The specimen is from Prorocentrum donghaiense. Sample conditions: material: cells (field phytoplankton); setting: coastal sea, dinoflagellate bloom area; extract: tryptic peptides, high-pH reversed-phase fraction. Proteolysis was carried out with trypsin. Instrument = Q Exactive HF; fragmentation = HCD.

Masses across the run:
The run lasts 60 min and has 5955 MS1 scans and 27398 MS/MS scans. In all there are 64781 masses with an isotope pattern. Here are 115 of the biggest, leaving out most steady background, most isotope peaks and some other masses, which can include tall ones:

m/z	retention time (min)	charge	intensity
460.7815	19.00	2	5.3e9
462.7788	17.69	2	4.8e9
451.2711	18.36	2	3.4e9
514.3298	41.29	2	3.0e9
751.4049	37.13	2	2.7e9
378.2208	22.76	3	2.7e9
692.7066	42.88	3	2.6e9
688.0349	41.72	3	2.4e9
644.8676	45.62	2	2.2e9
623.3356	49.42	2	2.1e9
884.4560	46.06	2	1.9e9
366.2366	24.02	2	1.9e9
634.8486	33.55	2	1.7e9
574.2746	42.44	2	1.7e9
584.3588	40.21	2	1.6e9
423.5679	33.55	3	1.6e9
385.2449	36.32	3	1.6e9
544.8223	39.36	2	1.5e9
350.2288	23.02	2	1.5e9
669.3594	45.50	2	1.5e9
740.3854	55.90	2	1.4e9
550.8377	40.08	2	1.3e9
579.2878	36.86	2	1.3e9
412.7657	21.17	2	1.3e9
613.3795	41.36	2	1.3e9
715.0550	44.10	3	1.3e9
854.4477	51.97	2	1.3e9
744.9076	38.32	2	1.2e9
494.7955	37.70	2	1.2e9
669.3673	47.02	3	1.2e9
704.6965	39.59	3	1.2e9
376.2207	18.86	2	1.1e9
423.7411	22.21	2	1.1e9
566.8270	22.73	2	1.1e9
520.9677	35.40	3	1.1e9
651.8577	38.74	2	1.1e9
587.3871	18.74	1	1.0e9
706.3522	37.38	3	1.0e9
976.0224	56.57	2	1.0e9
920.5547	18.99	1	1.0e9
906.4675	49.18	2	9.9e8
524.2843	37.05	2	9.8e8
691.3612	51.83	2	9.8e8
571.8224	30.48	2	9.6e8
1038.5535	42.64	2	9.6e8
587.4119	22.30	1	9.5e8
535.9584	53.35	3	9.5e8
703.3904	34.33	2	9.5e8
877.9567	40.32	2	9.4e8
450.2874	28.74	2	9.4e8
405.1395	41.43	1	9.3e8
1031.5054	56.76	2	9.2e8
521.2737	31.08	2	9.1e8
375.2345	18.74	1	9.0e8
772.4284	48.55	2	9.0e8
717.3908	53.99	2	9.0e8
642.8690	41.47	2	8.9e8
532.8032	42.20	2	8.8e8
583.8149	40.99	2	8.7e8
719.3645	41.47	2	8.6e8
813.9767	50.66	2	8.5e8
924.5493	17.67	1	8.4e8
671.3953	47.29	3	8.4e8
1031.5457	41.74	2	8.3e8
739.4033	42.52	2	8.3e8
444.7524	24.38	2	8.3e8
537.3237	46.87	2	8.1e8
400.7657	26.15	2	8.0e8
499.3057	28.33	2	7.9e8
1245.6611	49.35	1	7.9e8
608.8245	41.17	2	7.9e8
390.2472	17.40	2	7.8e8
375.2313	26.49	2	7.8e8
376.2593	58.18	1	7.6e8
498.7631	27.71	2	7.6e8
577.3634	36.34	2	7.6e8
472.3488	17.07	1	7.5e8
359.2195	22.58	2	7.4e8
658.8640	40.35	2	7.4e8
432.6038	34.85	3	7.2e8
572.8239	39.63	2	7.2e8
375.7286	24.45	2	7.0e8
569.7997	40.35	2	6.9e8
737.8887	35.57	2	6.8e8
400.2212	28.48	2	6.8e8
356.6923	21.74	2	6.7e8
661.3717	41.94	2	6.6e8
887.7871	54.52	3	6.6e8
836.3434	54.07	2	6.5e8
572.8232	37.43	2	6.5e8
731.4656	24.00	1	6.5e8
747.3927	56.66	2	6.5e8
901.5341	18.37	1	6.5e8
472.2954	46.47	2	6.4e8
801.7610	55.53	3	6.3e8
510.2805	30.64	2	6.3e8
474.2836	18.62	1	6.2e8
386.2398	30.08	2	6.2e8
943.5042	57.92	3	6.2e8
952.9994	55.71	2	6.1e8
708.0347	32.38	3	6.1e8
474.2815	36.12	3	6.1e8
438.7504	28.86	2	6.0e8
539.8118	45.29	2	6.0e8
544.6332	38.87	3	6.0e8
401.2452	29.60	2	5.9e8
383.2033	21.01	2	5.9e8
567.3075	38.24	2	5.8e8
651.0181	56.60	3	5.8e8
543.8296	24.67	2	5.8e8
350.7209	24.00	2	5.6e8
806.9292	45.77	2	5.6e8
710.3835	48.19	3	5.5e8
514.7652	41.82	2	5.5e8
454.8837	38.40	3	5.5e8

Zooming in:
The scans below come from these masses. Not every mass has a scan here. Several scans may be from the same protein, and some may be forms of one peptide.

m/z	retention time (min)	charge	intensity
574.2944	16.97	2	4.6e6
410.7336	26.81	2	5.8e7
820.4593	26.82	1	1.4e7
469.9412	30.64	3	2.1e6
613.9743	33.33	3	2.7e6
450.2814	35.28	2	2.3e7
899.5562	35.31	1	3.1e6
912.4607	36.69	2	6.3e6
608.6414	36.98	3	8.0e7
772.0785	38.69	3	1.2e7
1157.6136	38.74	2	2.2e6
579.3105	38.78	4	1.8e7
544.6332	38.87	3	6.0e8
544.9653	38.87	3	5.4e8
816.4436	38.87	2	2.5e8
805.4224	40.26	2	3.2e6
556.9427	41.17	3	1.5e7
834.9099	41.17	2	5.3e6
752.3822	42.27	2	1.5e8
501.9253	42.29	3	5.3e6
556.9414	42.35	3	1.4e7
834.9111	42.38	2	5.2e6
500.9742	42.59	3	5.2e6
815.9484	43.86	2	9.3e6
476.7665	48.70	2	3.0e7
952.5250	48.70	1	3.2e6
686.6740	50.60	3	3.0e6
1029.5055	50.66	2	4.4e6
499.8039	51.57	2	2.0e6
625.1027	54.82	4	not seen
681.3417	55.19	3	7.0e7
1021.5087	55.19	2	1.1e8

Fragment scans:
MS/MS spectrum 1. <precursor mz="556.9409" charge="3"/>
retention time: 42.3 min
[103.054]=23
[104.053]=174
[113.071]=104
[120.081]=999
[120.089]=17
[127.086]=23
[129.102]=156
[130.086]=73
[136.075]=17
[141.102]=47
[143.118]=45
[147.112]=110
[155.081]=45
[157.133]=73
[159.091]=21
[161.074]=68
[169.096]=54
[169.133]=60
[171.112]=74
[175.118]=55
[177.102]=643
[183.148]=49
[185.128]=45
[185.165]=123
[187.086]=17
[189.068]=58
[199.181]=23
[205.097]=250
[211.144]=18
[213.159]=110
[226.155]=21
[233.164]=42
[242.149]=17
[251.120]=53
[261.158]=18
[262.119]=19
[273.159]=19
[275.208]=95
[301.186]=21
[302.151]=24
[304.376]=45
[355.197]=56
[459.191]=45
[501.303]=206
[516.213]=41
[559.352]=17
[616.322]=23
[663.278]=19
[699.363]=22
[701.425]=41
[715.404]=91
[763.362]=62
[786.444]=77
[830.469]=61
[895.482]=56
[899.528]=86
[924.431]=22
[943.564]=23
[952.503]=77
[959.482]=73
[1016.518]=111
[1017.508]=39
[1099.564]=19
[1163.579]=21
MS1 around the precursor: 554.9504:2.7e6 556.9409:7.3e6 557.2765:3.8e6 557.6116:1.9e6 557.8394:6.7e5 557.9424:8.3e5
Best hit: GFLGMFGPVM(+15.99)DPEKK
Certainty: confident
Protein: Uncharacterized protein (PCOR1329_LOCUS81747, A0ABN9Y1V5, Prorocentrum cordatum)
Peaks accounted for: immonium F = 120.081, a2 = 177.102, b2 = 205.097, y4 = 501.303, immonium M = 104.053, y1-H2O = 129.102, y9 = 1016.518, y1 = 147.112, y2 = 275.208, y9-CH4SO = 952.503, internal LG = 171.112, y8 = 959.482, y1-NH3 = 130.086, internal GM-CO = 161.074, y6 = 763.362, internal GM = 189.068, y8-CH4SO = 895.482, internal PEK = 355.197, internal GP = 155.081, internal PVM(+15.99)D = 459.191, internal LG-CO = 143.118, internal FL-CO = 233.164, internal LGM = 302.151, y5 = 616.322, internal GP-CO = 127.086, y6-CH4SO = 699.363, y10 = 1163.579, internal FL = 261.158, y4-H2O^2+ = 242.149, b2-H2O = 187.086

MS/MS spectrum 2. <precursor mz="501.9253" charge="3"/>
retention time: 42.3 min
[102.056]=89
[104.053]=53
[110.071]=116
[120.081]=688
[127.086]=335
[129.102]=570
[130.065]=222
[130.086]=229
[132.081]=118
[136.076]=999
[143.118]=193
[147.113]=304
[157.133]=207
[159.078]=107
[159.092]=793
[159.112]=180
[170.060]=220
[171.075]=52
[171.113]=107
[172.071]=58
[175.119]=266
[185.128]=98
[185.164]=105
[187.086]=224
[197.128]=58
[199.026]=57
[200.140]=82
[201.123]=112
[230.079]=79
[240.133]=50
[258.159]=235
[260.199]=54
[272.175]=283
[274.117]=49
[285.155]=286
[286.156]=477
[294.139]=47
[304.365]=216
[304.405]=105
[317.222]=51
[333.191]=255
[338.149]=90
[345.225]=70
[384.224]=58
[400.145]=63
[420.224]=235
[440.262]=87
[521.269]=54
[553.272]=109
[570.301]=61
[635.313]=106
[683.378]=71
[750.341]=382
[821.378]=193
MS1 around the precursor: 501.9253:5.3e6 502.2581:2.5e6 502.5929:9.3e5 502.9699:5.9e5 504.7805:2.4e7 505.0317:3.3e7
Best hit: VWIGNLADNTSWK
Certainty: confident
Protein: RRM domain-containing protein (PCOR1329_LOCUS55386, A0ABN9V7G0, Prorocentrum cordatum)
Peaks accounted for: immonium W = 159.092, y1-H2O = 129.102, b2 = 286.156, y6 = 750.341, y1 = 147.113, internal IGN = 285.155, y2 = 333.191, y3 = 420.224, a2 = 258.159, y1-NH3 = 130.086, y7 = 821.378, y10^2+ = 553.272, y5 = 635.313, b6 = 683.378, b5 = 570.301, y4 = 521.269

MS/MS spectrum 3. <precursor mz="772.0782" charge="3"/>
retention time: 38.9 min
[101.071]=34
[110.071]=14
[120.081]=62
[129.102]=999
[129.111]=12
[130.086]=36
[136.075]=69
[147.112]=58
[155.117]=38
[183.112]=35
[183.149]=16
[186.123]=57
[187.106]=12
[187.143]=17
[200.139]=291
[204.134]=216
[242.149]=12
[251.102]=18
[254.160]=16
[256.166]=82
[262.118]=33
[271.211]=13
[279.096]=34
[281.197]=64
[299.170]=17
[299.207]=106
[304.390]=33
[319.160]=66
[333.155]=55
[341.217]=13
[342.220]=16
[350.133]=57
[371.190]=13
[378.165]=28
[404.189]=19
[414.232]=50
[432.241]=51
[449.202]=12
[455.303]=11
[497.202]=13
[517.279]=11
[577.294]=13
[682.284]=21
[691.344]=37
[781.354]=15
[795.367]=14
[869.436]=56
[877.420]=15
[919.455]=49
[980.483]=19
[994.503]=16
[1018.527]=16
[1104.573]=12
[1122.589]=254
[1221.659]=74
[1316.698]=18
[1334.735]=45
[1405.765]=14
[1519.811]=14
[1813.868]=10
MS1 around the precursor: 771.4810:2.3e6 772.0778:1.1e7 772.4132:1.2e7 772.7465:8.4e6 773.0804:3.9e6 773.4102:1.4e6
Best hit: AKVDYAFNALVPRPPQDIDGK
Certainty: confident
Protein: ATPTG10-like domain-containing protein (PCOR1329_LOCUS69107, A0ABN9WNQ5, Prorocentrum cordatum)
Peaks accounted for: y1-H2O = 129.102, b2 = 200.139, y10 = 1122.589, y2 = 204.134, b3 = 299.207, y11 = 1221.659, immonium Y = 136.075, y3 = 319.160, b3-H2O = 281.197, immonium F = 120.081, y1 = 147.112, internal DYA = 350.133, y2-H2O = 186.123, y8 = 869.436, internal AFN = 333.155, y4 = 432.241, b4 = 414.232, y12 = 1334.735, y1-NH3 = 130.086, b2-NH3 = 183.112, internal DY = 279.096, immonium Q = 101.071, internal FN = 262.118, internal VDY = 378.165, internal AFNA = 404.189, b9 = 980.483, internal DY-CO = 251.102, internal NAL = 299.170, internal PR = 254.160, y14 = 1519.811, y13 = 1405.765, internal DYAF = 497.202, a3 = 271.211, b5 = 577.294, y10-H2O = 1104.573, y2-NH3 = 187.106, internal VDYA = 449.202

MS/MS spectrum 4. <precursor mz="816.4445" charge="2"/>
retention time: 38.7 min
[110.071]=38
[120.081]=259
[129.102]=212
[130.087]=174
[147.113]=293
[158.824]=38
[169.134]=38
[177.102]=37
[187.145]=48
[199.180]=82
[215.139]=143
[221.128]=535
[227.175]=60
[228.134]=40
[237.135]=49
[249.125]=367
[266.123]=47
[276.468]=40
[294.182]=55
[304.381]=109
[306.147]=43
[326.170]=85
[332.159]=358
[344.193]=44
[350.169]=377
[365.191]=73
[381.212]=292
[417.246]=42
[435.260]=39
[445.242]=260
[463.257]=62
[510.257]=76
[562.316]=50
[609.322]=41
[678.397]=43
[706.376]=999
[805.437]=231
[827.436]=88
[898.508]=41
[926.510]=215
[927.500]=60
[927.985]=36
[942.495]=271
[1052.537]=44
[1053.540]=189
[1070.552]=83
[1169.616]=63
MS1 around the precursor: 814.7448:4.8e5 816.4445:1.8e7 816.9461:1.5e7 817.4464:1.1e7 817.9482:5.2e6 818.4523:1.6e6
Best hit: TFTLVQHVPVESFK
Certainty: confident
Protein: 60S ribosomal protein L31 (PCOR1329_LOCUS19084, A0ABN9RAM5, Prorocentrum cordatum)
Peaks accounted for: y6 = 706.376, a2 = 221.128, b3 = 350.169, b2 = 249.125, b3-H2O = 332.159, y1 = 147.113, y3 = 381.212, y8 = 942.495, b4-H2O = 445.242, immonium F = 120.081, y7 = 805.437, b8 = 926.510, y1-H2O = 129.102, y9-NH3 = 1053.540, y1-NH3 = 130.087, internal TL = 215.139, b7 = 827.436, internal PVE = 326.170, y9 = 1070.552, y4 = 510.257, internal VQH = 365.191, y10 = 1169.616, b4 = 463.257, y2 = 294.182, b5 = 562.316, internal HV = 237.135, internal TL-CO = 187.145, internal QH = 266.123, y9-H2O = 1052.537, a8 = 898.508, y5 = 609.322, internal VQ = 228.134, a4 = 435.260, immonium H = 110.071

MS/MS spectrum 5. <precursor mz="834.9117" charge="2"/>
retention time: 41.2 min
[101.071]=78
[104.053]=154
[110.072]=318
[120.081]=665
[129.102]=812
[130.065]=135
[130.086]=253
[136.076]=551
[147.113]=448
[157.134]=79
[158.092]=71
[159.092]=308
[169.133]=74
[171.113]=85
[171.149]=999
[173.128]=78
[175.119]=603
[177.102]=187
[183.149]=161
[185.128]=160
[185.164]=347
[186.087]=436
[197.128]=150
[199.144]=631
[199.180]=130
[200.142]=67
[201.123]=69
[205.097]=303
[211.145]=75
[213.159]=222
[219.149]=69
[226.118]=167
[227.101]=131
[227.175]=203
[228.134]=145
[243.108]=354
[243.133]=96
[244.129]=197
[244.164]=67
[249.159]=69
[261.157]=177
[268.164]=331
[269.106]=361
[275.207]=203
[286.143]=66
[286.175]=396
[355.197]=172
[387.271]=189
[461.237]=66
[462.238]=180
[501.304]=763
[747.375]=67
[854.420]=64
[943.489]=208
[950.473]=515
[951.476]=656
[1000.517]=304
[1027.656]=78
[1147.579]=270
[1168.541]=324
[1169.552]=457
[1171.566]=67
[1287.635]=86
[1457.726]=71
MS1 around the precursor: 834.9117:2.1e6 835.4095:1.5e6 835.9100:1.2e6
The same neutral mass as scan 1, at another charge. A modification may sit on another residue here, which would move the fragments between the two sites. The peaks in common include scan 1's b2, y1, y2 and y4.
Best hit: GFLGM(+15.99)FGPVMDPEKK
Certainty: confident
Protein: Uncharacterized protein (PCOR1329_LOCUS81747, A0ABN9Y1V5, Prorocentrum cordatum)
Peaks accounted for: y1-H2O = 129.102, y4 = 501.304, immonium F = 120.081, y1 = 147.113, y9 = 1000.517, b2 = 205.097, y10 = 1147.579, y1-NH3 = 130.086, y8 = 943.489, y2 = 275.207, a2 = 177.102, internal PEK = 355.197, immonium M = 104.053, y12-CH4SO = 1287.635, y6 = 747.375

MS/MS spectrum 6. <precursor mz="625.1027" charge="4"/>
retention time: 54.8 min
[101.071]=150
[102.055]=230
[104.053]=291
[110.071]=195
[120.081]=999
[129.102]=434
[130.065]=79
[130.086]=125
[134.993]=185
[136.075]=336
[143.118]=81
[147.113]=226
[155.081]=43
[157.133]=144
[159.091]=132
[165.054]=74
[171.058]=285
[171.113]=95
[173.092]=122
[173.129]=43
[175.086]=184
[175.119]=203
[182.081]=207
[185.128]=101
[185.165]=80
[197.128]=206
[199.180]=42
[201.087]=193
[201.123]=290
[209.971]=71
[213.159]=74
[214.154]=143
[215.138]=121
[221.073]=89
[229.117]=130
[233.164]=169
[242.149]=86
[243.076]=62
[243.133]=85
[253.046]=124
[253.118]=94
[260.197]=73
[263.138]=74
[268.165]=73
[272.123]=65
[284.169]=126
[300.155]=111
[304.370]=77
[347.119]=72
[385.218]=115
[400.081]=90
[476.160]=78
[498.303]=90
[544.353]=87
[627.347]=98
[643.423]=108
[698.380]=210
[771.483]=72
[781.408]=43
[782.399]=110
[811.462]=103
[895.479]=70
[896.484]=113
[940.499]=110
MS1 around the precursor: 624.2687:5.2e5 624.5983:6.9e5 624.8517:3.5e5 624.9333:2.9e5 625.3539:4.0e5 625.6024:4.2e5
Best hit: QLAEAIDALKAEIVEMQVQLKR picked at isotope +1
Certainty: leaning
Protein: Uncharacterized protein (PCOR1329_LOCUS2602, A0ABN9PK03, Prorocentrum cordatum), if the peptide is right
Peaks accounted for: immonium M = 104.053, immonium E = 102.055, y1 = 175.119, a1 = 101.071, a2 = 214.154, y5 = 643.423, y4 = 544.353, b2 = 242.149, y6 = 771.483

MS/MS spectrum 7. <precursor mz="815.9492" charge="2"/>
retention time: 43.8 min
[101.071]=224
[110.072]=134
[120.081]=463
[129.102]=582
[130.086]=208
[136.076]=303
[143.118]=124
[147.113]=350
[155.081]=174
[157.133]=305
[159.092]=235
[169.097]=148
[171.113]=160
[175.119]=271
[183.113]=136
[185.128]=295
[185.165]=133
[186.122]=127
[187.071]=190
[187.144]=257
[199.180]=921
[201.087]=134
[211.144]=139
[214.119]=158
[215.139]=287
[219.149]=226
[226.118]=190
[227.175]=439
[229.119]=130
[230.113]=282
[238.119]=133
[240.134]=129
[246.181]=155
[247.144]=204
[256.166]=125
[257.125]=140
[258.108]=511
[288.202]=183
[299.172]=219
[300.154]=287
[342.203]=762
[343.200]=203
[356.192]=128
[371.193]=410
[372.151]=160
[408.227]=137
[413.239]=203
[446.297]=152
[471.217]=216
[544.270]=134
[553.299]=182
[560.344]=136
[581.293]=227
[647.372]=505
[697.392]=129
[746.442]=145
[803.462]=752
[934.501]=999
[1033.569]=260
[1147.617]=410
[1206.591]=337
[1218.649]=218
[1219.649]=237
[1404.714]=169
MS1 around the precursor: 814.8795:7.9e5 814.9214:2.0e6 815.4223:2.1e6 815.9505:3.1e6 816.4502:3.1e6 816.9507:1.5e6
Best hit: LLDAANVMGVSNSLVK
Certainty: confident
Protein: Reverse transcriptase domain-containing protein (PCOR1329_LOCUS39371, A0ABN9TII4, Prorocentrum cordatum)
Peaks accounted for: y9 = 934.501, a2 = 199.180, b3 = 342.203, y8 = 803.462, y1-H2O = 129.102, internal DAA = 258.108, y6 = 647.372, b2 = 227.175, internal LDAA = 371.193, y11 = 1147.617, y1 = 147.113, internal LDA = 300.154, y10 = 1033.569, y12 13C = 1219.649, b6-NH3 = 581.293, y12 = 1218.649, y1-NH3 = 130.086, b4 = 413.239, internal DA = 187.071, y14 = 1404.714, internal DAAN = 372.151, internal NV = 214.119, y2 = 246.181, y4 = 446.297, y7 = 746.442, internal AAN = 257.125, y5 = 560.344, internal LD = 229.119, b7 = 697.392, internal AANV = 356.192, internal NV-CO = 186.122

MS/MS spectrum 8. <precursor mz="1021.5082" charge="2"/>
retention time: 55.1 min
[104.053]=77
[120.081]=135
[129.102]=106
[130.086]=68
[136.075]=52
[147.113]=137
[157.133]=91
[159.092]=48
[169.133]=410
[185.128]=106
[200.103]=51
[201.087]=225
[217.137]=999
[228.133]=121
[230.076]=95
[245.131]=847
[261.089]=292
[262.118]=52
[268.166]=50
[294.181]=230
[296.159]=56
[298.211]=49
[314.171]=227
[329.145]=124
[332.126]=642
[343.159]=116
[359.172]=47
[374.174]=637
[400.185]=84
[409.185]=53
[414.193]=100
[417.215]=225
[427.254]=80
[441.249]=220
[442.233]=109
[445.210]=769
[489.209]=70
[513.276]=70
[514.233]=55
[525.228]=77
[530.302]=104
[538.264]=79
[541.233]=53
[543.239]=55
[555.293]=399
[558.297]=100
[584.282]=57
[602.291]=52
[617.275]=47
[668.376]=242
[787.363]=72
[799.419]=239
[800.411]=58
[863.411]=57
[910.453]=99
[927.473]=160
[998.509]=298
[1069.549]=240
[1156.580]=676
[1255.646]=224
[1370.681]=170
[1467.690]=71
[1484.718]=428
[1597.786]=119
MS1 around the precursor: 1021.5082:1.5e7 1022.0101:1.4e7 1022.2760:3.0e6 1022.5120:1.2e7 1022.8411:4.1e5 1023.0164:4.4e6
Best hit: IMEAINDVSAAQMLNFFK
Certainty: confident
Protein: ADP,ATP carrier protein (PCOR1329_LOCUS33316, A0ABN9SWN5, Prorocentrum cordatum)
Peaks accounted for: a2 = 217.137, b2 = 245.131, b4 = 445.210, y10 = 1156.580, internal MEA = 332.126, b3 = 374.174, y13 = 1484.718, y4 = 555.293, y8 = 998.509, internal ME = 261.089, y5 = 668.376, y9 = 1069.549, y6 = 799.419, y2 = 294.181, internal EAI = 314.171, internal EA = 201.087, a4 = 417.215, y11 = 1255.646, y3 = 441.249, y12 = 1370.681, y7 = 927.473, y1 = 147.113, immonium F = 120.081, internal NDV = 329.145, internal IN = 228.133, internal IND = 343.159, internal AI = 185.128, y1-H2O = 129.102, a5 = 530.302, b5 = 558.297, y7-NH3 = 910.453, internal ND = 230.076, internal AI-CO = 157.133, y4-NH3 = 538.264, immonium M = 104.053, b7 = 787.363, y13-NH3 = 1467.690, y1-NH3 = 130.086, internal EAI-H2O = 296.159, internal NFF = 409.185, internal NF = 262.118, internal AQ = 200.103, internal MLN = 359.172

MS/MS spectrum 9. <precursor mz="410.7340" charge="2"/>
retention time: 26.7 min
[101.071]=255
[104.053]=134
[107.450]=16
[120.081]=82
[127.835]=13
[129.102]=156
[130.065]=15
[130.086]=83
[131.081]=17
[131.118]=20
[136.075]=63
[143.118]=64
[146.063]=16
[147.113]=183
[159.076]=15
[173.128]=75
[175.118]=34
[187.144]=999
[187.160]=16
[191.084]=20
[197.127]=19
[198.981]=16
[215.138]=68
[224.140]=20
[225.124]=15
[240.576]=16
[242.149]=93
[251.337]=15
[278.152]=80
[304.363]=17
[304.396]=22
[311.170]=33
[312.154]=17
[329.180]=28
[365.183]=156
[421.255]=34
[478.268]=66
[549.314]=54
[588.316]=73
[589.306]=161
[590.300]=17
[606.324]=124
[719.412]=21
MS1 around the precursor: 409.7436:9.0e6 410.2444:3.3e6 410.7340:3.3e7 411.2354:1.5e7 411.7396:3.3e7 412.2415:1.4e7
Best hit: TLQLSMK
Certainty: confident
Protein: Phosphonoacetaldehyde hydrolase (PCOR1329_LOCUS9757, A0ABN9Q8K8, Prorocentrum cordatum)
Peaks accounted for: a2 = 187.144, immonium Q = 101.071, y1 = 147.113, y3 = 365.183, y1-H2O = 129.102, immonium M = 104.053, y5 = 606.324, internal LQ = 242.149, y1-NH3 = 130.086, y2 = 278.152, y5-H2O = 588.316, b2 = 215.138, y4 = 478.268, internal QLS-H2O = 311.170, internal QLS = 329.180, y6 = 719.412, b2-H2O = 197.127

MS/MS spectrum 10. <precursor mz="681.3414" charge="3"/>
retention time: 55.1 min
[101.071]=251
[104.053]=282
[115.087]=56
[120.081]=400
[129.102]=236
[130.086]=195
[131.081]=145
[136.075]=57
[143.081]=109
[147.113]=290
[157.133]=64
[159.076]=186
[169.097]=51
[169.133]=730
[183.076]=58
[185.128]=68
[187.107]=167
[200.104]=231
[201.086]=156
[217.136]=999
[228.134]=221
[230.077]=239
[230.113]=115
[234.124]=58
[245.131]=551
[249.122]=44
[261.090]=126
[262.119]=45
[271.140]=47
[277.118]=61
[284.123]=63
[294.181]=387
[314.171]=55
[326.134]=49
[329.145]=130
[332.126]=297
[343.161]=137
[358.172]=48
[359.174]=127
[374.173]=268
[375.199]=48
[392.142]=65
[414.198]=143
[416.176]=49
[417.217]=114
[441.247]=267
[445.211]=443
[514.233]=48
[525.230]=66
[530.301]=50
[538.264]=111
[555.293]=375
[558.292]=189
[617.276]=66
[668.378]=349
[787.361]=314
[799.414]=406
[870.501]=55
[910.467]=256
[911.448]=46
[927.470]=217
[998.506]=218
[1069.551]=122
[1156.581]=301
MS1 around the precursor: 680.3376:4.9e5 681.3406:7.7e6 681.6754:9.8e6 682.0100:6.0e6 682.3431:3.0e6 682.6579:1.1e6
Same neutral mass as scan 8, in a different charge state and at about the same time. The peaks in common include that scan's y3, y4, y5, y6, y7, y8, y9 and y10.
Best hit: IMEAINDVSAAQMLNFFK
Certainty: confident
Protein: ADP,ATP carrier protein (PCOR1329_LOCUS33316, A0ABN9SWN5, Prorocentrum cordatum)
Peaks accounted for: a2 = 217.136, b2 = 245.131, b4 = 445.211, y6 = 799.414, immonium F = 120.081, y2 = 294.181, y4 = 555.293, y5 = 668.378, b7 = 787.361, y10 = 1156.581, internal MEA = 332.126, y1 = 147.113, immonium M = 104.053, b3 = 374.173, y3 = 441.247, immonium Q = 101.071, internal ND = 230.077, y1-H2O = 129.102, internal AQ = 200.104, internal IN = 228.134, y8 = 998.506, y7 = 927.470, y1-NH3 = 130.086, b5 = 558.292, internal SA = 159.076, internal VS = 187.107, internal EA = 201.086, internal SA-CO = 131.081, internal AIND = 414.198, internal IND = 343.161, internal NDV = 329.145, internal MLN = 359.174, internal ME = 261.090, y9 = 1069.551, internal SAA = 230.113, a4 = 417.217, y4-NH3 = 538.264, internal AA = 143.081, internal AI = 185.128, internal AI-CO = 157.133, internal EA-H2O = 183.076, internal NF-CO = 234.124, internal AA-CO = 115.087, internal EAI = 314.171, internal VS-H2O = 169.097, a5 = 530.301, internal NDVS = 416.176, internal LNF = 375.199, internal SAAQ = 358.172, internal AAQ = 271.140, internal NF = 262.119

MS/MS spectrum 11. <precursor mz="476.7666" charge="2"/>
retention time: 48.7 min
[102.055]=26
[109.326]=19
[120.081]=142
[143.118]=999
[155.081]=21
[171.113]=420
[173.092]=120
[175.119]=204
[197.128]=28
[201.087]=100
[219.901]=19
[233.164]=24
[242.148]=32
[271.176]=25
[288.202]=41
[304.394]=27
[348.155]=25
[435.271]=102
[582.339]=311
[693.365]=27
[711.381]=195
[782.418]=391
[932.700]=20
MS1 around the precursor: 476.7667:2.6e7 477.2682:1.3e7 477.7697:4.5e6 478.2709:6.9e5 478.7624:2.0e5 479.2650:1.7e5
Best hit: GLAEFFLR
Certainty: confident
Protein: Serine/threonine-protein kinase BSK1-like TPR repeats domain-containing protein (PCOR1329_LOCUS61314, A0ABN9VXT7, Prorocentrum cordatum)
Peaks accounted for: a2 = 143.118, b2 = 171.113, y6 = 782.418, y4 = 582.339, y1 = 175.119, y5 = 711.381, immonium F = 120.081, internal AE-CO = 173.092, y3 = 435.271, internal AE = 201.087, y2 = 288.202, b3 = 242.148, y5-H2O = 693.365, immonium E = 102.055, y2-NH3 = 271.176, internal AEF = 348.155

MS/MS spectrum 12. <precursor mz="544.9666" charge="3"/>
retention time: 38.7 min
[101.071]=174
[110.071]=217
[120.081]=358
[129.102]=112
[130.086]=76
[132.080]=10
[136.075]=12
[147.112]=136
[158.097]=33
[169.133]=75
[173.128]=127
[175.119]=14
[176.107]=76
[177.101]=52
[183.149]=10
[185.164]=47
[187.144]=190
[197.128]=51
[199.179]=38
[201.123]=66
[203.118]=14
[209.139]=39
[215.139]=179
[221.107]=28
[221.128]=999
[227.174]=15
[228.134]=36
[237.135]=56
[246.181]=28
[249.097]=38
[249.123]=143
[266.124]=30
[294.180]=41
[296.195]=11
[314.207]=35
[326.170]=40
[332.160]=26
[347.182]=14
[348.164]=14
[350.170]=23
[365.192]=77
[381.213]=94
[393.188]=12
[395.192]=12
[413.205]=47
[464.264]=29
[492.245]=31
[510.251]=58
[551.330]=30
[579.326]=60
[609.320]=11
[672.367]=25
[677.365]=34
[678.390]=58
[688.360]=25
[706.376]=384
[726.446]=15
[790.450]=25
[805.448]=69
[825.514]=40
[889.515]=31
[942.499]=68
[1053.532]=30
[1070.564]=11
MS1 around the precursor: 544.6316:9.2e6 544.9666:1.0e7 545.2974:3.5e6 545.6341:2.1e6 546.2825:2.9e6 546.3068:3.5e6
Best hit: TFTLVQHVPVESFK picked at isotope +1
Certainty: confident
Protein: 60S ribosomal protein L31 (PCOR1329_LOCUS19084, A0ABN9RAM5, Prorocentrum cordatum)
Peaks accounted for: a2 = 221.128, y6 = 706.376, immonium F = 120.081, immonium H = 110.071, internal TL-CO = 187.144, internal TL = 215.139, immonium Q = 101.071, b2 = 249.123, y1 = 147.112, y1-H2O = 129.102, y3 = 381.213, internal VQH = 365.192, y1-NH3 = 130.086, internal VP-CO = 169.133, y7 = 805.448, y8 = 942.499, y4 = 510.251, internal HV = 237.135, internal VP = 197.128, internal PVES = 413.205, y2 = 294.180, internal PVE = 326.170, internal HV-CO = 209.139, internal VQ = 228.134, internal TLV = 314.207, y4-H2O = 492.245, y9-NH3 = 1053.532, internal QH = 266.124, internal VQHV = 464.264, b3-H2O = 332.160, b6-H2O = 672.367, y6-H2O = 688.360, b3 = 350.170, y5 = 609.320, y9 = 1070.564, internal VPV = 296.195

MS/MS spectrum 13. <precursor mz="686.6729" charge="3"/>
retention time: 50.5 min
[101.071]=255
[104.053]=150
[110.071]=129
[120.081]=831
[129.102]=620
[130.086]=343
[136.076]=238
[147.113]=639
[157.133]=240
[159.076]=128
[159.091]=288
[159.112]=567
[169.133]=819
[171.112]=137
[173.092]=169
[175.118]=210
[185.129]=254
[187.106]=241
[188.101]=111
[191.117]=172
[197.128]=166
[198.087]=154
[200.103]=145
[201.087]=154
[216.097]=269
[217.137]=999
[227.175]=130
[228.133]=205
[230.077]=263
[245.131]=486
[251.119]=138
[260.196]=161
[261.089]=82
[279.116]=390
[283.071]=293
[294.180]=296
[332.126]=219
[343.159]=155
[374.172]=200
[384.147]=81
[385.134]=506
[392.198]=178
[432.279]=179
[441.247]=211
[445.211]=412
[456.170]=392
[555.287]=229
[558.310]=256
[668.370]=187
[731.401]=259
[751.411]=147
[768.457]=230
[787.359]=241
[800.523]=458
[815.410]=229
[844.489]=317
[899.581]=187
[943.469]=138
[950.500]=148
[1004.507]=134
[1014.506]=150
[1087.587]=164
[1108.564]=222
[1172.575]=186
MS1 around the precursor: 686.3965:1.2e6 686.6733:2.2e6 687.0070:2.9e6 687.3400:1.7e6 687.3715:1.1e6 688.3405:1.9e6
Compared with scan 10, the neutral mass is about 15.99 Da heavier. Recurring here: that scan's b3, b4, b7, y1, y2, y3, y4 and y5. Shifted by that mass: scan 10's y6 to 815.410, y7 to 943.469, y8 to 1014.506, y10 to 1172.575.
Best hit: IMEAINDVSAAQM(+15.99)LNFFK
Certainty: confident
Protein: ADP,ATP carrier protein (PCOR1329_LOCUS33316, A0ABN9SWN5, Prorocentrum cordatum)
Peaks accounted for: a2 = 217.137, immonium F = 120.081, y1 = 147.113, y1-H2O = 129.102, b2 = 245.131, b4 = 445.211, y1-NH3 = 130.086, y2 = 294.180, immonium Q = 101.071, b7 = 787.359, y4 = 555.287, y6 = 815.410, internal MEA = 332.126, y3 = 441.247, b3 = 374.172, y5 = 668.370, y10 = 1172.575, internal IND = 343.159, y8 = 1014.506, immonium M = 104.053, y8-CH4SO = 950.500, y6-CH4SO = 751.411, y7 = 943.469

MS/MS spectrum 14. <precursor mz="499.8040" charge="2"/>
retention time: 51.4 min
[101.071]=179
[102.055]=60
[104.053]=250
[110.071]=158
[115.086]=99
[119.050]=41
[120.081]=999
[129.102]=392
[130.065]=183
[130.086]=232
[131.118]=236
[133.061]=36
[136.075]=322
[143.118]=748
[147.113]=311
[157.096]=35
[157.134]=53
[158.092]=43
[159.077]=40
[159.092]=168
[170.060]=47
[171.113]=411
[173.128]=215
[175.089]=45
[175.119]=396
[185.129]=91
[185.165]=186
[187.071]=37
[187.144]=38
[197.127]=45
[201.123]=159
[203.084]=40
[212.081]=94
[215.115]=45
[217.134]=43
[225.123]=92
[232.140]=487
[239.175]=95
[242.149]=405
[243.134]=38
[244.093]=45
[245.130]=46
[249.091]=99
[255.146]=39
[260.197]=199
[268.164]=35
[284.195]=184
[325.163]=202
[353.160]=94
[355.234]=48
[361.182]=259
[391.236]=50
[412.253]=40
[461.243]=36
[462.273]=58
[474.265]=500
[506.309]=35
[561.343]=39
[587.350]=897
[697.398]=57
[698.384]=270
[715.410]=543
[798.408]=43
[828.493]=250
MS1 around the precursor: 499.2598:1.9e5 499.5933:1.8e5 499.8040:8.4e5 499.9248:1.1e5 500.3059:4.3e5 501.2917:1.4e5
Best hit: GLLQLLEGR
Certainty: confident
Protein: Peptidase S49 domain-containing protein (PCOR1329_LOCUS16753, A0ABN9R1A1, Prorocentrum cordatum)
Peaks accounted for: y5 = 587.350, a2 = 143.118, y6 = 715.410, y4 = 474.265, y2 = 232.140, b2 = 171.113, internal LQ = 242.149, y1 = 175.119, y6-NH3 = 698.384, y3 = 361.182, y7 = 828.493, b3 = 284.195, immonium Q = 101.071, internal LE-H2O = 225.123, immonium E = 102.055, y6-H2O = 697.398, internal LLQ = 355.234, y2-NH3 = 215.115, y1-NH3 = 158.092, internal EG-CO = 159.077, b4 = 412.253, internal LE = 243.134, internal EG = 187.071

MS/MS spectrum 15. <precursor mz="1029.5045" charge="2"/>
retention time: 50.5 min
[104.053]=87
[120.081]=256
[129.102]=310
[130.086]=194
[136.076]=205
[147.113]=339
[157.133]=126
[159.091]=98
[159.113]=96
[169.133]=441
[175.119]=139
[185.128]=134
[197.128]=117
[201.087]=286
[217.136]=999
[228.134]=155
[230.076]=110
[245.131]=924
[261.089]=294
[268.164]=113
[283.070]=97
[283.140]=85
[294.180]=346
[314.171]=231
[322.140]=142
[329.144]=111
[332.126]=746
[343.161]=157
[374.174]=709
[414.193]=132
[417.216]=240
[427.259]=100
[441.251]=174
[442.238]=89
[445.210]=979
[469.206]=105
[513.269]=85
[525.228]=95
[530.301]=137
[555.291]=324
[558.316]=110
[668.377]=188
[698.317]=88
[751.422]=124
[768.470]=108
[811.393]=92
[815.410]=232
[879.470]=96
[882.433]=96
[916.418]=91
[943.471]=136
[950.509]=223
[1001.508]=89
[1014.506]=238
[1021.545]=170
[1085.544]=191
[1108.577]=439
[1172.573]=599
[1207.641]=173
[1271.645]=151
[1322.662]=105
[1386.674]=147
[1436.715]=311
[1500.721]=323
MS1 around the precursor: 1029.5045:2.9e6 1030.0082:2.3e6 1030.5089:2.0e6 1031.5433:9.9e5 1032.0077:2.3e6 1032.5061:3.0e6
The same neutral mass as scan 13, at another charge and at about the same time. The peaks in common include that scan's y2, y3, y4, y5, y6, y7, y8 and y10.
Best hit: IMEAINDVSAAQM(+15.99)LNFFK
Certainty: confident
Protein: ADP,ATP carrier protein (PCOR1329_LOCUS33316, A0ABN9SWN5, Prorocentrum cordatum)
Peaks accounted for: a2 = 217.136, b4 = 445.210, b2 = 245.131, internal MEA = 332.126, b3 = 374.174, y10 = 1172.573, y10-CH4SO = 1108.577, y2 = 294.180, y1 = 147.113, y4 = 555.291, y13 = 1500.721, y13-CH4SO = 1436.715, y1-H2O = 129.102, internal ME = 261.089, internal EA = 201.087, immonium F = 120.081, a4 = 417.216, y8 = 1014.506, y6 = 815.410, internal EAI = 314.171, y8-CH4SO = 950.509, y1-NH3 = 130.086, y9 = 1085.544, y5 = 668.377, y3 = 441.251, y11-CH4SO = 1207.641, y9-CH4SO = 1021.545, internal IND = 343.161, internal IN = 228.134, y11 = 1271.645, y12 = 1386.674, y7 = 943.471, internal AI = 185.128, internal AI-CO = 157.133, internal NDV = 329.144, internal ND = 230.076, y7-CH4SO = 879.470, immonium M = 104.053

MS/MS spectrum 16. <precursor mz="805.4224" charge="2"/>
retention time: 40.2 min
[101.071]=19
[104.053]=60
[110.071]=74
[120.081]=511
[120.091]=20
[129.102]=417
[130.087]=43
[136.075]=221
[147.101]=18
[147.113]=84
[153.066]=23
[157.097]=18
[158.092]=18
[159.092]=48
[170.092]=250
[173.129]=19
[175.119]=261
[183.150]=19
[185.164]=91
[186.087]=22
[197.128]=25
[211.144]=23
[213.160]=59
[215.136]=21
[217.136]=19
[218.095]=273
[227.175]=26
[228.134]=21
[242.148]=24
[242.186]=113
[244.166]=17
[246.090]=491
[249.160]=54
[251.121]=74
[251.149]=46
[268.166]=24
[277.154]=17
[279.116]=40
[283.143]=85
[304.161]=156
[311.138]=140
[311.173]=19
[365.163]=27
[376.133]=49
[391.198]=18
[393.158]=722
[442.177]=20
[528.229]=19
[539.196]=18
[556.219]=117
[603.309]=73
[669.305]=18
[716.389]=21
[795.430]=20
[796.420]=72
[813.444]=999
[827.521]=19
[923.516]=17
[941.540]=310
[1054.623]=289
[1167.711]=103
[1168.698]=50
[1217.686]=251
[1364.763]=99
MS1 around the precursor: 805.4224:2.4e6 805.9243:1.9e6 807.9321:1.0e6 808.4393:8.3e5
Best hit: NMFYLKPIGIEER
Certainty: confident
Protein: Uncharacterized protein (PCOR1329_LOCUS38872, A0ABN9THB6, Prorocentrum cordatum)
Peaks accounted for: y7 = 813.444, b3 = 393.158, immonium F = 120.081, b2 = 246.090, y8 = 941.540, y9 = 1054.623, a2 = 218.095, y1 = 175.119, y10 = 1217.686, immonium Y = 136.075, y2 = 304.161, internal FY = 311.138, b4 = 556.219, internal LK = 242.186, y11 = 1364.763, internal FY-CO = 283.143, internal MF-CO = 251.121, y5 = 603.309, p-H2O^2+ = 796.420, immonium M = 104.053, internal YL-CO = 249.160, b3-NH3 = 376.133, internal MF = 279.116, a3 = 365.163, internal PIG = 268.166, internal PI = 211.144, y6 = 716.389, internal MFY = 442.177, y7-H2O = 795.430, a4 = 528.229, internal PI-CO = 183.150, b4-NH3 = 539.196, y1-NH3 = 158.092, b5 = 669.305, internal YL = 277.154

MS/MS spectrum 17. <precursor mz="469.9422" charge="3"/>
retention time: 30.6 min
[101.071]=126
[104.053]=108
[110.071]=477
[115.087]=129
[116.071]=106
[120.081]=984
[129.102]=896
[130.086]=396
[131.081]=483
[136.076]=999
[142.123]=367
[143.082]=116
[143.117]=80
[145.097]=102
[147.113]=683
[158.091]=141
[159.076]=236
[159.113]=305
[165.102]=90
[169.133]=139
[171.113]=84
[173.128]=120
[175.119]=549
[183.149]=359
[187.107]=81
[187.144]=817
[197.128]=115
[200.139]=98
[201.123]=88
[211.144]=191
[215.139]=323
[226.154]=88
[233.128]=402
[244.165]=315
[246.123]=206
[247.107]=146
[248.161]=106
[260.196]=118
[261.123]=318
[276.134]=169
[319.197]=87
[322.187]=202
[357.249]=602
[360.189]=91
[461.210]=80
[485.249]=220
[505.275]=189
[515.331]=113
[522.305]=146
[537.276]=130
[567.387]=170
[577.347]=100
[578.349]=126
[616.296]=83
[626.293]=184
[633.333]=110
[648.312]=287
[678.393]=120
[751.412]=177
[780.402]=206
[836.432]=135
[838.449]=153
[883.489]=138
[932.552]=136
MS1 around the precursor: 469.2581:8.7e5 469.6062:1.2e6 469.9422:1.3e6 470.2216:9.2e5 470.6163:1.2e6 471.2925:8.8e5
Best hit: ITPYVEHPIPIK picked at isotope +1
Certainty: confident
Protein: Uncharacterized protein (PCOR1329_LOCUS50945, A0ABN9URB3, Prorocentrum cordatum)
Peaks accounted for: immonium Y = 136.076, y1-H2O = 129.102, a2 = 187.144, y1 = 147.113, y3 = 357.249, immonium H = 110.071, y1-NH3 = 130.086, b2 = 215.139, internal PYVEH = 626.293, y5 = 567.387, y8 = 932.552, y2 = 260.196, b2-H2O = 197.128, internal PYV = 360.189

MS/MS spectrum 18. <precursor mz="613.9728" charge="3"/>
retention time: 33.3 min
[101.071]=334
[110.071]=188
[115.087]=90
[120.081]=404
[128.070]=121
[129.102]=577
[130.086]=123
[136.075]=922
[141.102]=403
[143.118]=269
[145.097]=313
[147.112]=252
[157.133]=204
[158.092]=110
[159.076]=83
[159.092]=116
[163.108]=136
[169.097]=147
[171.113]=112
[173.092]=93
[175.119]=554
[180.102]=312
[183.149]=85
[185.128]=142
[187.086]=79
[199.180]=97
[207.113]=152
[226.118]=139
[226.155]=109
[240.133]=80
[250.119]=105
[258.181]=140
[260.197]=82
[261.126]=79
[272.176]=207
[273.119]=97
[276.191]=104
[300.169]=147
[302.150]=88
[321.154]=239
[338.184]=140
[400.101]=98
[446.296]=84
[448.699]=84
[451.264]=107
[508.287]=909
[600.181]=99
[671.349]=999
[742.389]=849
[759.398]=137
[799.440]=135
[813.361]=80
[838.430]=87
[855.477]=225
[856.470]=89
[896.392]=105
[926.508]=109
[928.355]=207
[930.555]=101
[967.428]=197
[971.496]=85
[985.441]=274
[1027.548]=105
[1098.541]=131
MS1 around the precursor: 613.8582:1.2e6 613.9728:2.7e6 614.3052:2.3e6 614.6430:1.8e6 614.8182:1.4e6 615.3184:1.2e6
Best hit: IM(+15.99)NEHTATALAYGIYR
Certainty: confident
Protein: Heat shock protein 70 (PCOR1329_LOCUS77662, A0ABN9XKM0, Prorocentrum cordatum)
Peaks accounted for: y5 = 671.349, immonium Y = 136.075, y4 = 508.287, y6 = 742.389, y1 = 175.119, internal TA-CO = 145.097, b9 = 985.441, internal GI-CO = 143.118, y2-NH3 = 321.154, y7 = 855.477, internal AL-CO = 157.133, b9-H2O = 967.428, immonium H = 110.071, internal AL = 185.128, y2 = 338.184, internal GI = 171.113, y1-NH3 = 158.092, y8 = 926.508, y3 = 451.264, b8-H2O = 896.392, y9 = 1027.548, internal TA = 173.092, b8-H2O^2+ = 448.699, b7 = 813.361, b2 = 261.126

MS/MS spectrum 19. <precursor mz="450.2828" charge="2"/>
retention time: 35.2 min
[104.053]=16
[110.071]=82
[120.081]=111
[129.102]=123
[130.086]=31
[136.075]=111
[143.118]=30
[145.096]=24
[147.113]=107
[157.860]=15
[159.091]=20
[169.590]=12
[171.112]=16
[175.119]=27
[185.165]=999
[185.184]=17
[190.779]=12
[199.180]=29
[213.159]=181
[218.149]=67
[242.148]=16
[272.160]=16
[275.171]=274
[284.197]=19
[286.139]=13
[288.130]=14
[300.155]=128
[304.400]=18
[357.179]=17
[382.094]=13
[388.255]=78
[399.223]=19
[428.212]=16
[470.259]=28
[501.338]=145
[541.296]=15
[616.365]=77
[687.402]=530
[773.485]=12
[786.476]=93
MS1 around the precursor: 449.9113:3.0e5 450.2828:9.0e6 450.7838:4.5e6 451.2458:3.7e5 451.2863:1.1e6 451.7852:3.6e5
Best hit: LVADLLGAK
Certainty: confident
Protein: TRAF3-interacting protein 1 C-terminal domain-containing protein (PCOR1329_LOCUS64007, A0ABN9W4Q0, Prorocentrum cordatum)
Peaks accounted for: a2 = 185.165, y7 = 687.402, y3 = 275.171, b2 = 213.159, y5 = 501.338, internal ADL = 300.155, y1-H2O = 129.102, y1 = 147.113, y8 = 786.476, y4 = 388.255, y6 = 616.365, y2 = 218.149, y1-NH3 = 130.086, internal VA-CO = 143.118, b3 = 284.197, b4 = 399.223, internal LGA = 242.148, internal VA = 171.112, internal VAD = 286.139

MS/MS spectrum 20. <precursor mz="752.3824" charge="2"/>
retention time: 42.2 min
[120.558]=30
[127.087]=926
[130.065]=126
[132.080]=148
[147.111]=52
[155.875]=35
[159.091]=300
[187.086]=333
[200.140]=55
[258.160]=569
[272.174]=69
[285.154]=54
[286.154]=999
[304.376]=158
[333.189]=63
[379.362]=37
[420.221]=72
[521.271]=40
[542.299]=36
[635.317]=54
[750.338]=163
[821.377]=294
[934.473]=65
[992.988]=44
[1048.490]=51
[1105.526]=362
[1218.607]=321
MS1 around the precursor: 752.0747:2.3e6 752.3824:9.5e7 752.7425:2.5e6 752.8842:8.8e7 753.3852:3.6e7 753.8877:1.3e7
Same neutral mass as scan 2, at another charge and at about the same time. The peaks in common include scan 2's b2, y1, y2, y3, y4, y5, y6 and y7.
Best hit: VWIGNLADNTSWK
Certainty: confident
Protein: RRM domain-containing protein (PCOR1329_LOCUS55386, A0ABN9V7G0, Prorocentrum cordatum)
Peaks accounted for: b2 = 286.154, a2 = 258.160, y10 = 1105.526, y11 = 1218.607, immonium W = 159.091, y7 = 821.377, y6 = 750.338, y3 = 420.221, y8 = 934.473, y2 = 333.189, internal IGN = 285.154, y5 = 635.317, y1 = 147.111, y9 = 1048.490, y4 = 521.271

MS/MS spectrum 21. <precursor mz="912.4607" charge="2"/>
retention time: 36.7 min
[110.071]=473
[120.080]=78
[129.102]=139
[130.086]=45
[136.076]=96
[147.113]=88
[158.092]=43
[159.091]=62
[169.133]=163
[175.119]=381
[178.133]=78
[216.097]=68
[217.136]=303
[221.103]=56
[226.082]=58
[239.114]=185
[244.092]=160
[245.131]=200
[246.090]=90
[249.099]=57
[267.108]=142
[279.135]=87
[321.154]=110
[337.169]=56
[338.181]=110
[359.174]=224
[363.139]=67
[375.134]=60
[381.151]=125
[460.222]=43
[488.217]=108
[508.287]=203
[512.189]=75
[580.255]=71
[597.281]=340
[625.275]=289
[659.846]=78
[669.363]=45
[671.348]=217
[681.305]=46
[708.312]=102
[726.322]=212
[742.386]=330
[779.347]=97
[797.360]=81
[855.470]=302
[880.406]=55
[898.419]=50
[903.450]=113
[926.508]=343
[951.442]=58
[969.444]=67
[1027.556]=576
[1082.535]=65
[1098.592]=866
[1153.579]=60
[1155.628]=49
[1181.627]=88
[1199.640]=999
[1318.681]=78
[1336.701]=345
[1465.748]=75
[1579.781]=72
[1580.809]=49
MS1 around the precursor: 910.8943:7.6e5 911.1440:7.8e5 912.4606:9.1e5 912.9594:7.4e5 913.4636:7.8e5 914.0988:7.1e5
Compared with scan 18, the neutral mass is about 15.99 Da lighter. Shared peaks include scan 18's y1, y2, y4, y5, y6, y7, y8 and y9. Moved by the same mass: that scan's b2 to 245.131, b7 to 797.360, b9 to 969.444.
Best hit: IMNEHTATALAYGIYR
Certainty: confident
Protein: Heat shock protein 70 (PCOR1329_LOCUS77662, A0ABN9XKM0, Prorocentrum cordatum)
Peaks accounted for: y11 = 1199.640, y10 = 1098.592, y9 = 1027.556, immonium H = 110.071, y1 = 175.119, y12 = 1336.701, y8 = 926.508, a5 = 597.281, y6 = 742.386, a2 = 217.136, y7 = 855.470, b5 = 625.275, b3 = 359.174, y5 = 671.348, b6 = 726.322, y4 = 508.287, b2 = 245.131, internal HT = 239.114, internal NE = 244.092, internal EH = 267.108, internal NEH = 381.151, p-H2O^2+ = 903.450, y2 = 338.181, y2-NH3 = 321.154, b4 = 488.217, b6-H2O = 708.312, b7-H2O = 779.347, immonium Y = 136.076, internal MN = 246.090, y11-H2O = 1181.627, b7 = 797.360, y12-H2O^2+ = 659.846, y12-H2O = 1318.681, internal MNEH = 512.189, y13 = 1465.748, y14 = 1579.781, internal NE-CO = 216.097, internal NEH-H2O = 363.139, b9 = 969.444, b10 = 1082.535, internal MNE = 375.134, b9-H2O = 951.442, internal NE-H2O = 226.082, internal EH-H2O = 249.099, internal HT-H2O = 221.103, a4 = 460.222, y1-NH3 = 158.092

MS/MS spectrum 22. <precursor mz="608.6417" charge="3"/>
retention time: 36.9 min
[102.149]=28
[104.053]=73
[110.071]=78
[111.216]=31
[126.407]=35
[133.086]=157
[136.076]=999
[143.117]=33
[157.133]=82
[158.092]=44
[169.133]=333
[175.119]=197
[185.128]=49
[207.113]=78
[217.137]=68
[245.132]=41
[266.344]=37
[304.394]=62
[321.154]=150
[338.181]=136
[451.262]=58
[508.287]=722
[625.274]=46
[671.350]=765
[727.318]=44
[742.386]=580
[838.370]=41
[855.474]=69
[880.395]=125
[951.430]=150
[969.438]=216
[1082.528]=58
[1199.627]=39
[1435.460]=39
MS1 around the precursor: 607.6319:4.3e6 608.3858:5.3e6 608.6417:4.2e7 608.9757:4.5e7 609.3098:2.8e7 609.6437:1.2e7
The same neutral mass as scan 21, in a different charge state and at about the same time. Shared peaks include scan 21's b10, y1, y2, y4, y5, y6, y7 and y11.
Best hit: IMNEHTATALAYGIYR
Certainty: confident
Protein: Heat shock protein 70 (PCOR1329_LOCUS77662, A0ABN9XKM0, Prorocentrum cordatum)
Peaks accounted for: immonium Y = 136.076, y5 = 671.350, y4 = 508.287, y6 = 742.386, b9 = 969.438, y1 = 175.119, b9-H2O = 951.430, y2-NH3 = 321.154, y2 = 338.181, b8-H2O = 880.395, internal AL-CO = 157.133, immonium H = 110.071, immonium M = 104.053, y7 = 855.474, a2 = 217.137, y3 = 451.262, b10 = 1082.528, internal AL = 185.128, b5 = 625.274, y1-NH3 = 158.092, b2 = 245.132, y11 = 1199.627

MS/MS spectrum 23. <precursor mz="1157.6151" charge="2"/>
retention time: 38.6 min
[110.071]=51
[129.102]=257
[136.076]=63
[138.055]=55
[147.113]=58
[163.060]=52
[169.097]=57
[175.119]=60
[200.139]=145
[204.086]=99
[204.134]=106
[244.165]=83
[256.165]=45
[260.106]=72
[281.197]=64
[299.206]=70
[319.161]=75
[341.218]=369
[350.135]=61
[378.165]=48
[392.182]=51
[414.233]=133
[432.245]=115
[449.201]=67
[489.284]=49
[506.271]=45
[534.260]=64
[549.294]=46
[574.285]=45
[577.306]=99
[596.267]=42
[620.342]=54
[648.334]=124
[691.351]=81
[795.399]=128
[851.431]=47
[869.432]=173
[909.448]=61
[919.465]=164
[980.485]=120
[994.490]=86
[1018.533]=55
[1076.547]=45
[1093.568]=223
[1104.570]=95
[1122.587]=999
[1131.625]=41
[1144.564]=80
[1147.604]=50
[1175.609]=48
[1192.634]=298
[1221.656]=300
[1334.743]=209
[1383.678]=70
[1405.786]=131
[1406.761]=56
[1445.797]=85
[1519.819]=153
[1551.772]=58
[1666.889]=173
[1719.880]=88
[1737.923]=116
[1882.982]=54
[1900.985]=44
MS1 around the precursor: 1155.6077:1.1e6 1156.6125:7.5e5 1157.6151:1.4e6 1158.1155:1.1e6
The same neutral mass as scan 3, at another charge and at about the same time. Shared peaks include scan 3's y3, y4, y8, y10, y11, y12, y13 and y14.
Best hit: AKVDYAFNALVPRPPQDIDGK
Certainty: confident
Protein: ATPTG10-like domain-containing protein (PCOR1329_LOCUS69107, A0ABN9WNQ5, Prorocentrum cordatum)
Peaks accounted for: y10 = 1122.587, y11 = 1221.656, b11 = 1192.634, y1-H2O = 129.102, b10 = 1093.568, y12 = 1334.743, y8 = 869.432, y15 = 1666.889, y14 = 1519.819, b2 = 200.139, b4 = 414.233, y13 = 1405.786, b7 = 795.399, b6 = 648.334, b9 = 980.485, y16 = 1737.923, y4 = 432.245, y2 = 204.134, y10-H2O = 1104.570, b13 = 1445.797, internal PRPPQD = 691.351, y3 = 319.161, b3 = 299.206, internal VDYA = 449.201, b3-H2O = 281.197, immonium Y = 136.076, b8 = 909.448, internal DYA = 350.135, y1 = 147.113, a6 = 620.342, b17 = 1882.982, internal VDY = 378.165, b11-NH3 = 1175.609, y8-H2O = 851.431, b10-NH3 = 1076.547, y17 = 1900.985

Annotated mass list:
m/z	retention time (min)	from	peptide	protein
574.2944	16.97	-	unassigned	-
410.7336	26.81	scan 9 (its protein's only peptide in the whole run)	TLQLSMK	Phosphonoacetaldehyde hydrolase (A0ABN9Q8K8) (rests on one peptide)
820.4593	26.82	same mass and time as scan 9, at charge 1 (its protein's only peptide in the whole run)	TLQLSMK	Phosphonoacetaldehyde hydrolase (A0ABN9Q8K8) (rests on one peptide)
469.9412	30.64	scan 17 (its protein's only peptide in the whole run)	ITPYVEHPIPIK picked at isotope +1	Uncharacterized protein (A0ABN9URB3) (rests on one peptide)
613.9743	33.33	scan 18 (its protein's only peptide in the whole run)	IM(+15.99)NEHTATALAYGIYR	Heat shock protein 70 (A0ABN9XKM0) (rests on one peptide)
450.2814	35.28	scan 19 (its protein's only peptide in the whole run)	LVADLLGAK	TRAF3-interacting protein 1 C-terminal domain-containing protein (A0ABN9W4Q0) (rests on one peptide)
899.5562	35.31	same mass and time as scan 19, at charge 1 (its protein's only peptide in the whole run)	LVADLLGAK	TRAF3-interacting protein 1 C-terminal domain-containing protein (A0ABN9W4Q0) (rests on one peptide)
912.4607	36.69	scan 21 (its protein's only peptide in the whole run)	IMNEHTATALAYGIYR	Heat shock protein 70 (A0ABN9XKM0) (rests on one peptide)
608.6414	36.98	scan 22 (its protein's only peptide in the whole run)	IMNEHTATALAYGIYR	Heat shock protein 70 (A0ABN9XKM0) (rests on one peptide)
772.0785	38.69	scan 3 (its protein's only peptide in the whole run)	AKVDYAFNALVPRPPQDIDGK	ATPTG10-like domain-containing protein (A0ABN9WNQ5) (rests on one peptide)
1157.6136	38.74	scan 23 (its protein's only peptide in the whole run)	AKVDYAFNALVPRPPQDIDGK	ATPTG10-like domain-containing protein (A0ABN9WNQ5) (rests on one peptide)
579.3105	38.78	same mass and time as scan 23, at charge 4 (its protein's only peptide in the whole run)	AKVDYAFNALVPRPPQDIDGK	ATPTG10-like domain-containing protein (A0ABN9WNQ5) (rests on one peptide)
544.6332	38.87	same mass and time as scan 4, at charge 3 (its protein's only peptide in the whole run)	TFTLVQHVPVESFK	60S ribosomal protein L31 (A0ABN9RAM5) (rests on one peptide)
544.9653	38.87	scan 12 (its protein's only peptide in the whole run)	TFTLVQHVPVESFK picked at isotope +1	60S ribosomal protein L31 (A0ABN9RAM5) (rests on one peptide)
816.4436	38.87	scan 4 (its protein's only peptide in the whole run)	TFTLVQHVPVESFK	60S ribosomal protein L31 (A0ABN9RAM5) (rests on one peptide)
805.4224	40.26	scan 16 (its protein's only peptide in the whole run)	NMFYLKPIGIEER	Uncharacterized protein (A0ABN9THB6) (rests on one peptide)
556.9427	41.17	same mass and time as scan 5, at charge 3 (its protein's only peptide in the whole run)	GFLGM(+15.99)FGPVMDPEKK	Uncharacterized protein (A0ABN9Y1V5) (rests on one peptide)
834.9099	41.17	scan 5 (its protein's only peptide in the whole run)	GFLGM(+15.99)FGPVMDPEKK	Uncharacterized protein (A0ABN9Y1V5) (rests on one peptide)
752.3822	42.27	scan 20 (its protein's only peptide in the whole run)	VWIGNLADNTSWK	RRM domain-containing protein (A0ABN9V7G0) (rests on one peptide)
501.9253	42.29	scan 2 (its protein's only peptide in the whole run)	VWIGNLADNTSWK	RRM domain-containing protein (A0ABN9V7G0) (rests on one peptide)
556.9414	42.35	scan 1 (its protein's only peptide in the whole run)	GFLGMFGPVM(+15.99)DPEKK	Uncharacterized protein (A0ABN9Y1V5) (rests on one peptide)
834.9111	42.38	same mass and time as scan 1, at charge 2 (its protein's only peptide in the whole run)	GFLGMFGPVM(+15.99)DPEKK	Uncharacterized protein (A0ABN9Y1V5) (rests on one peptide)
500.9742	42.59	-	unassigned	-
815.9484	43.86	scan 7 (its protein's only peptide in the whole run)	LLDAANVMGVSNSLVK	Reverse transcriptase domain-containing protein (A0ABN9TII4) (rests on one peptide)
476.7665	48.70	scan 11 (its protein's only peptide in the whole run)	GLAEFFLR	Serine/threonine-protein kinase BSK1-like TPR repeats domain-containing protein (A0ABN9VXT7) (rests on one peptide)
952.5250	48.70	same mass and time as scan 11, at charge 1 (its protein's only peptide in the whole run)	GLAEFFLR	Serine/threonine-protein kinase BSK1-like TPR repeats domain-containing protein (A0ABN9VXT7) (rests on one peptide)
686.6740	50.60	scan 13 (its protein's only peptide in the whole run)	IMEAINDVSAAQM(+15.99)LNFFK	ADP,ATP carrier protein (A0ABN9SWN5) (rests on one peptide)
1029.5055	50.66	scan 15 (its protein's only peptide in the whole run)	IMEAINDVSAAQM(+15.99)LNFFK	ADP,ATP carrier protein (A0ABN9SWN5) (rests on one peptide)
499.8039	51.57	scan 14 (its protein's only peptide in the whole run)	GLLQLLEGR	Peptidase S49 domain-containing protein (A0ABN9R1A1) (rests on one peptide)
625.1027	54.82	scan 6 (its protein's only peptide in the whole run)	QLAEAIDALKAEIVEMQVQLKR picked at isotope +1 (uncertain)	Uncharacterized protein (A0ABN9PK03), if the peptide is right (rests on one peptide)
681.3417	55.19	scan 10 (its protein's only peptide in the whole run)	IMEAINDVSAAQMLNFFK	ADP,ATP carrier protein (A0ABN9SWN5) (rests on one peptide)
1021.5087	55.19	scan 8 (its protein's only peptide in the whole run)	IMEAINDVSAAQMLNFFK	ADP,ATP carrier protein (A0ABN9SWN5) (rests on one peptide)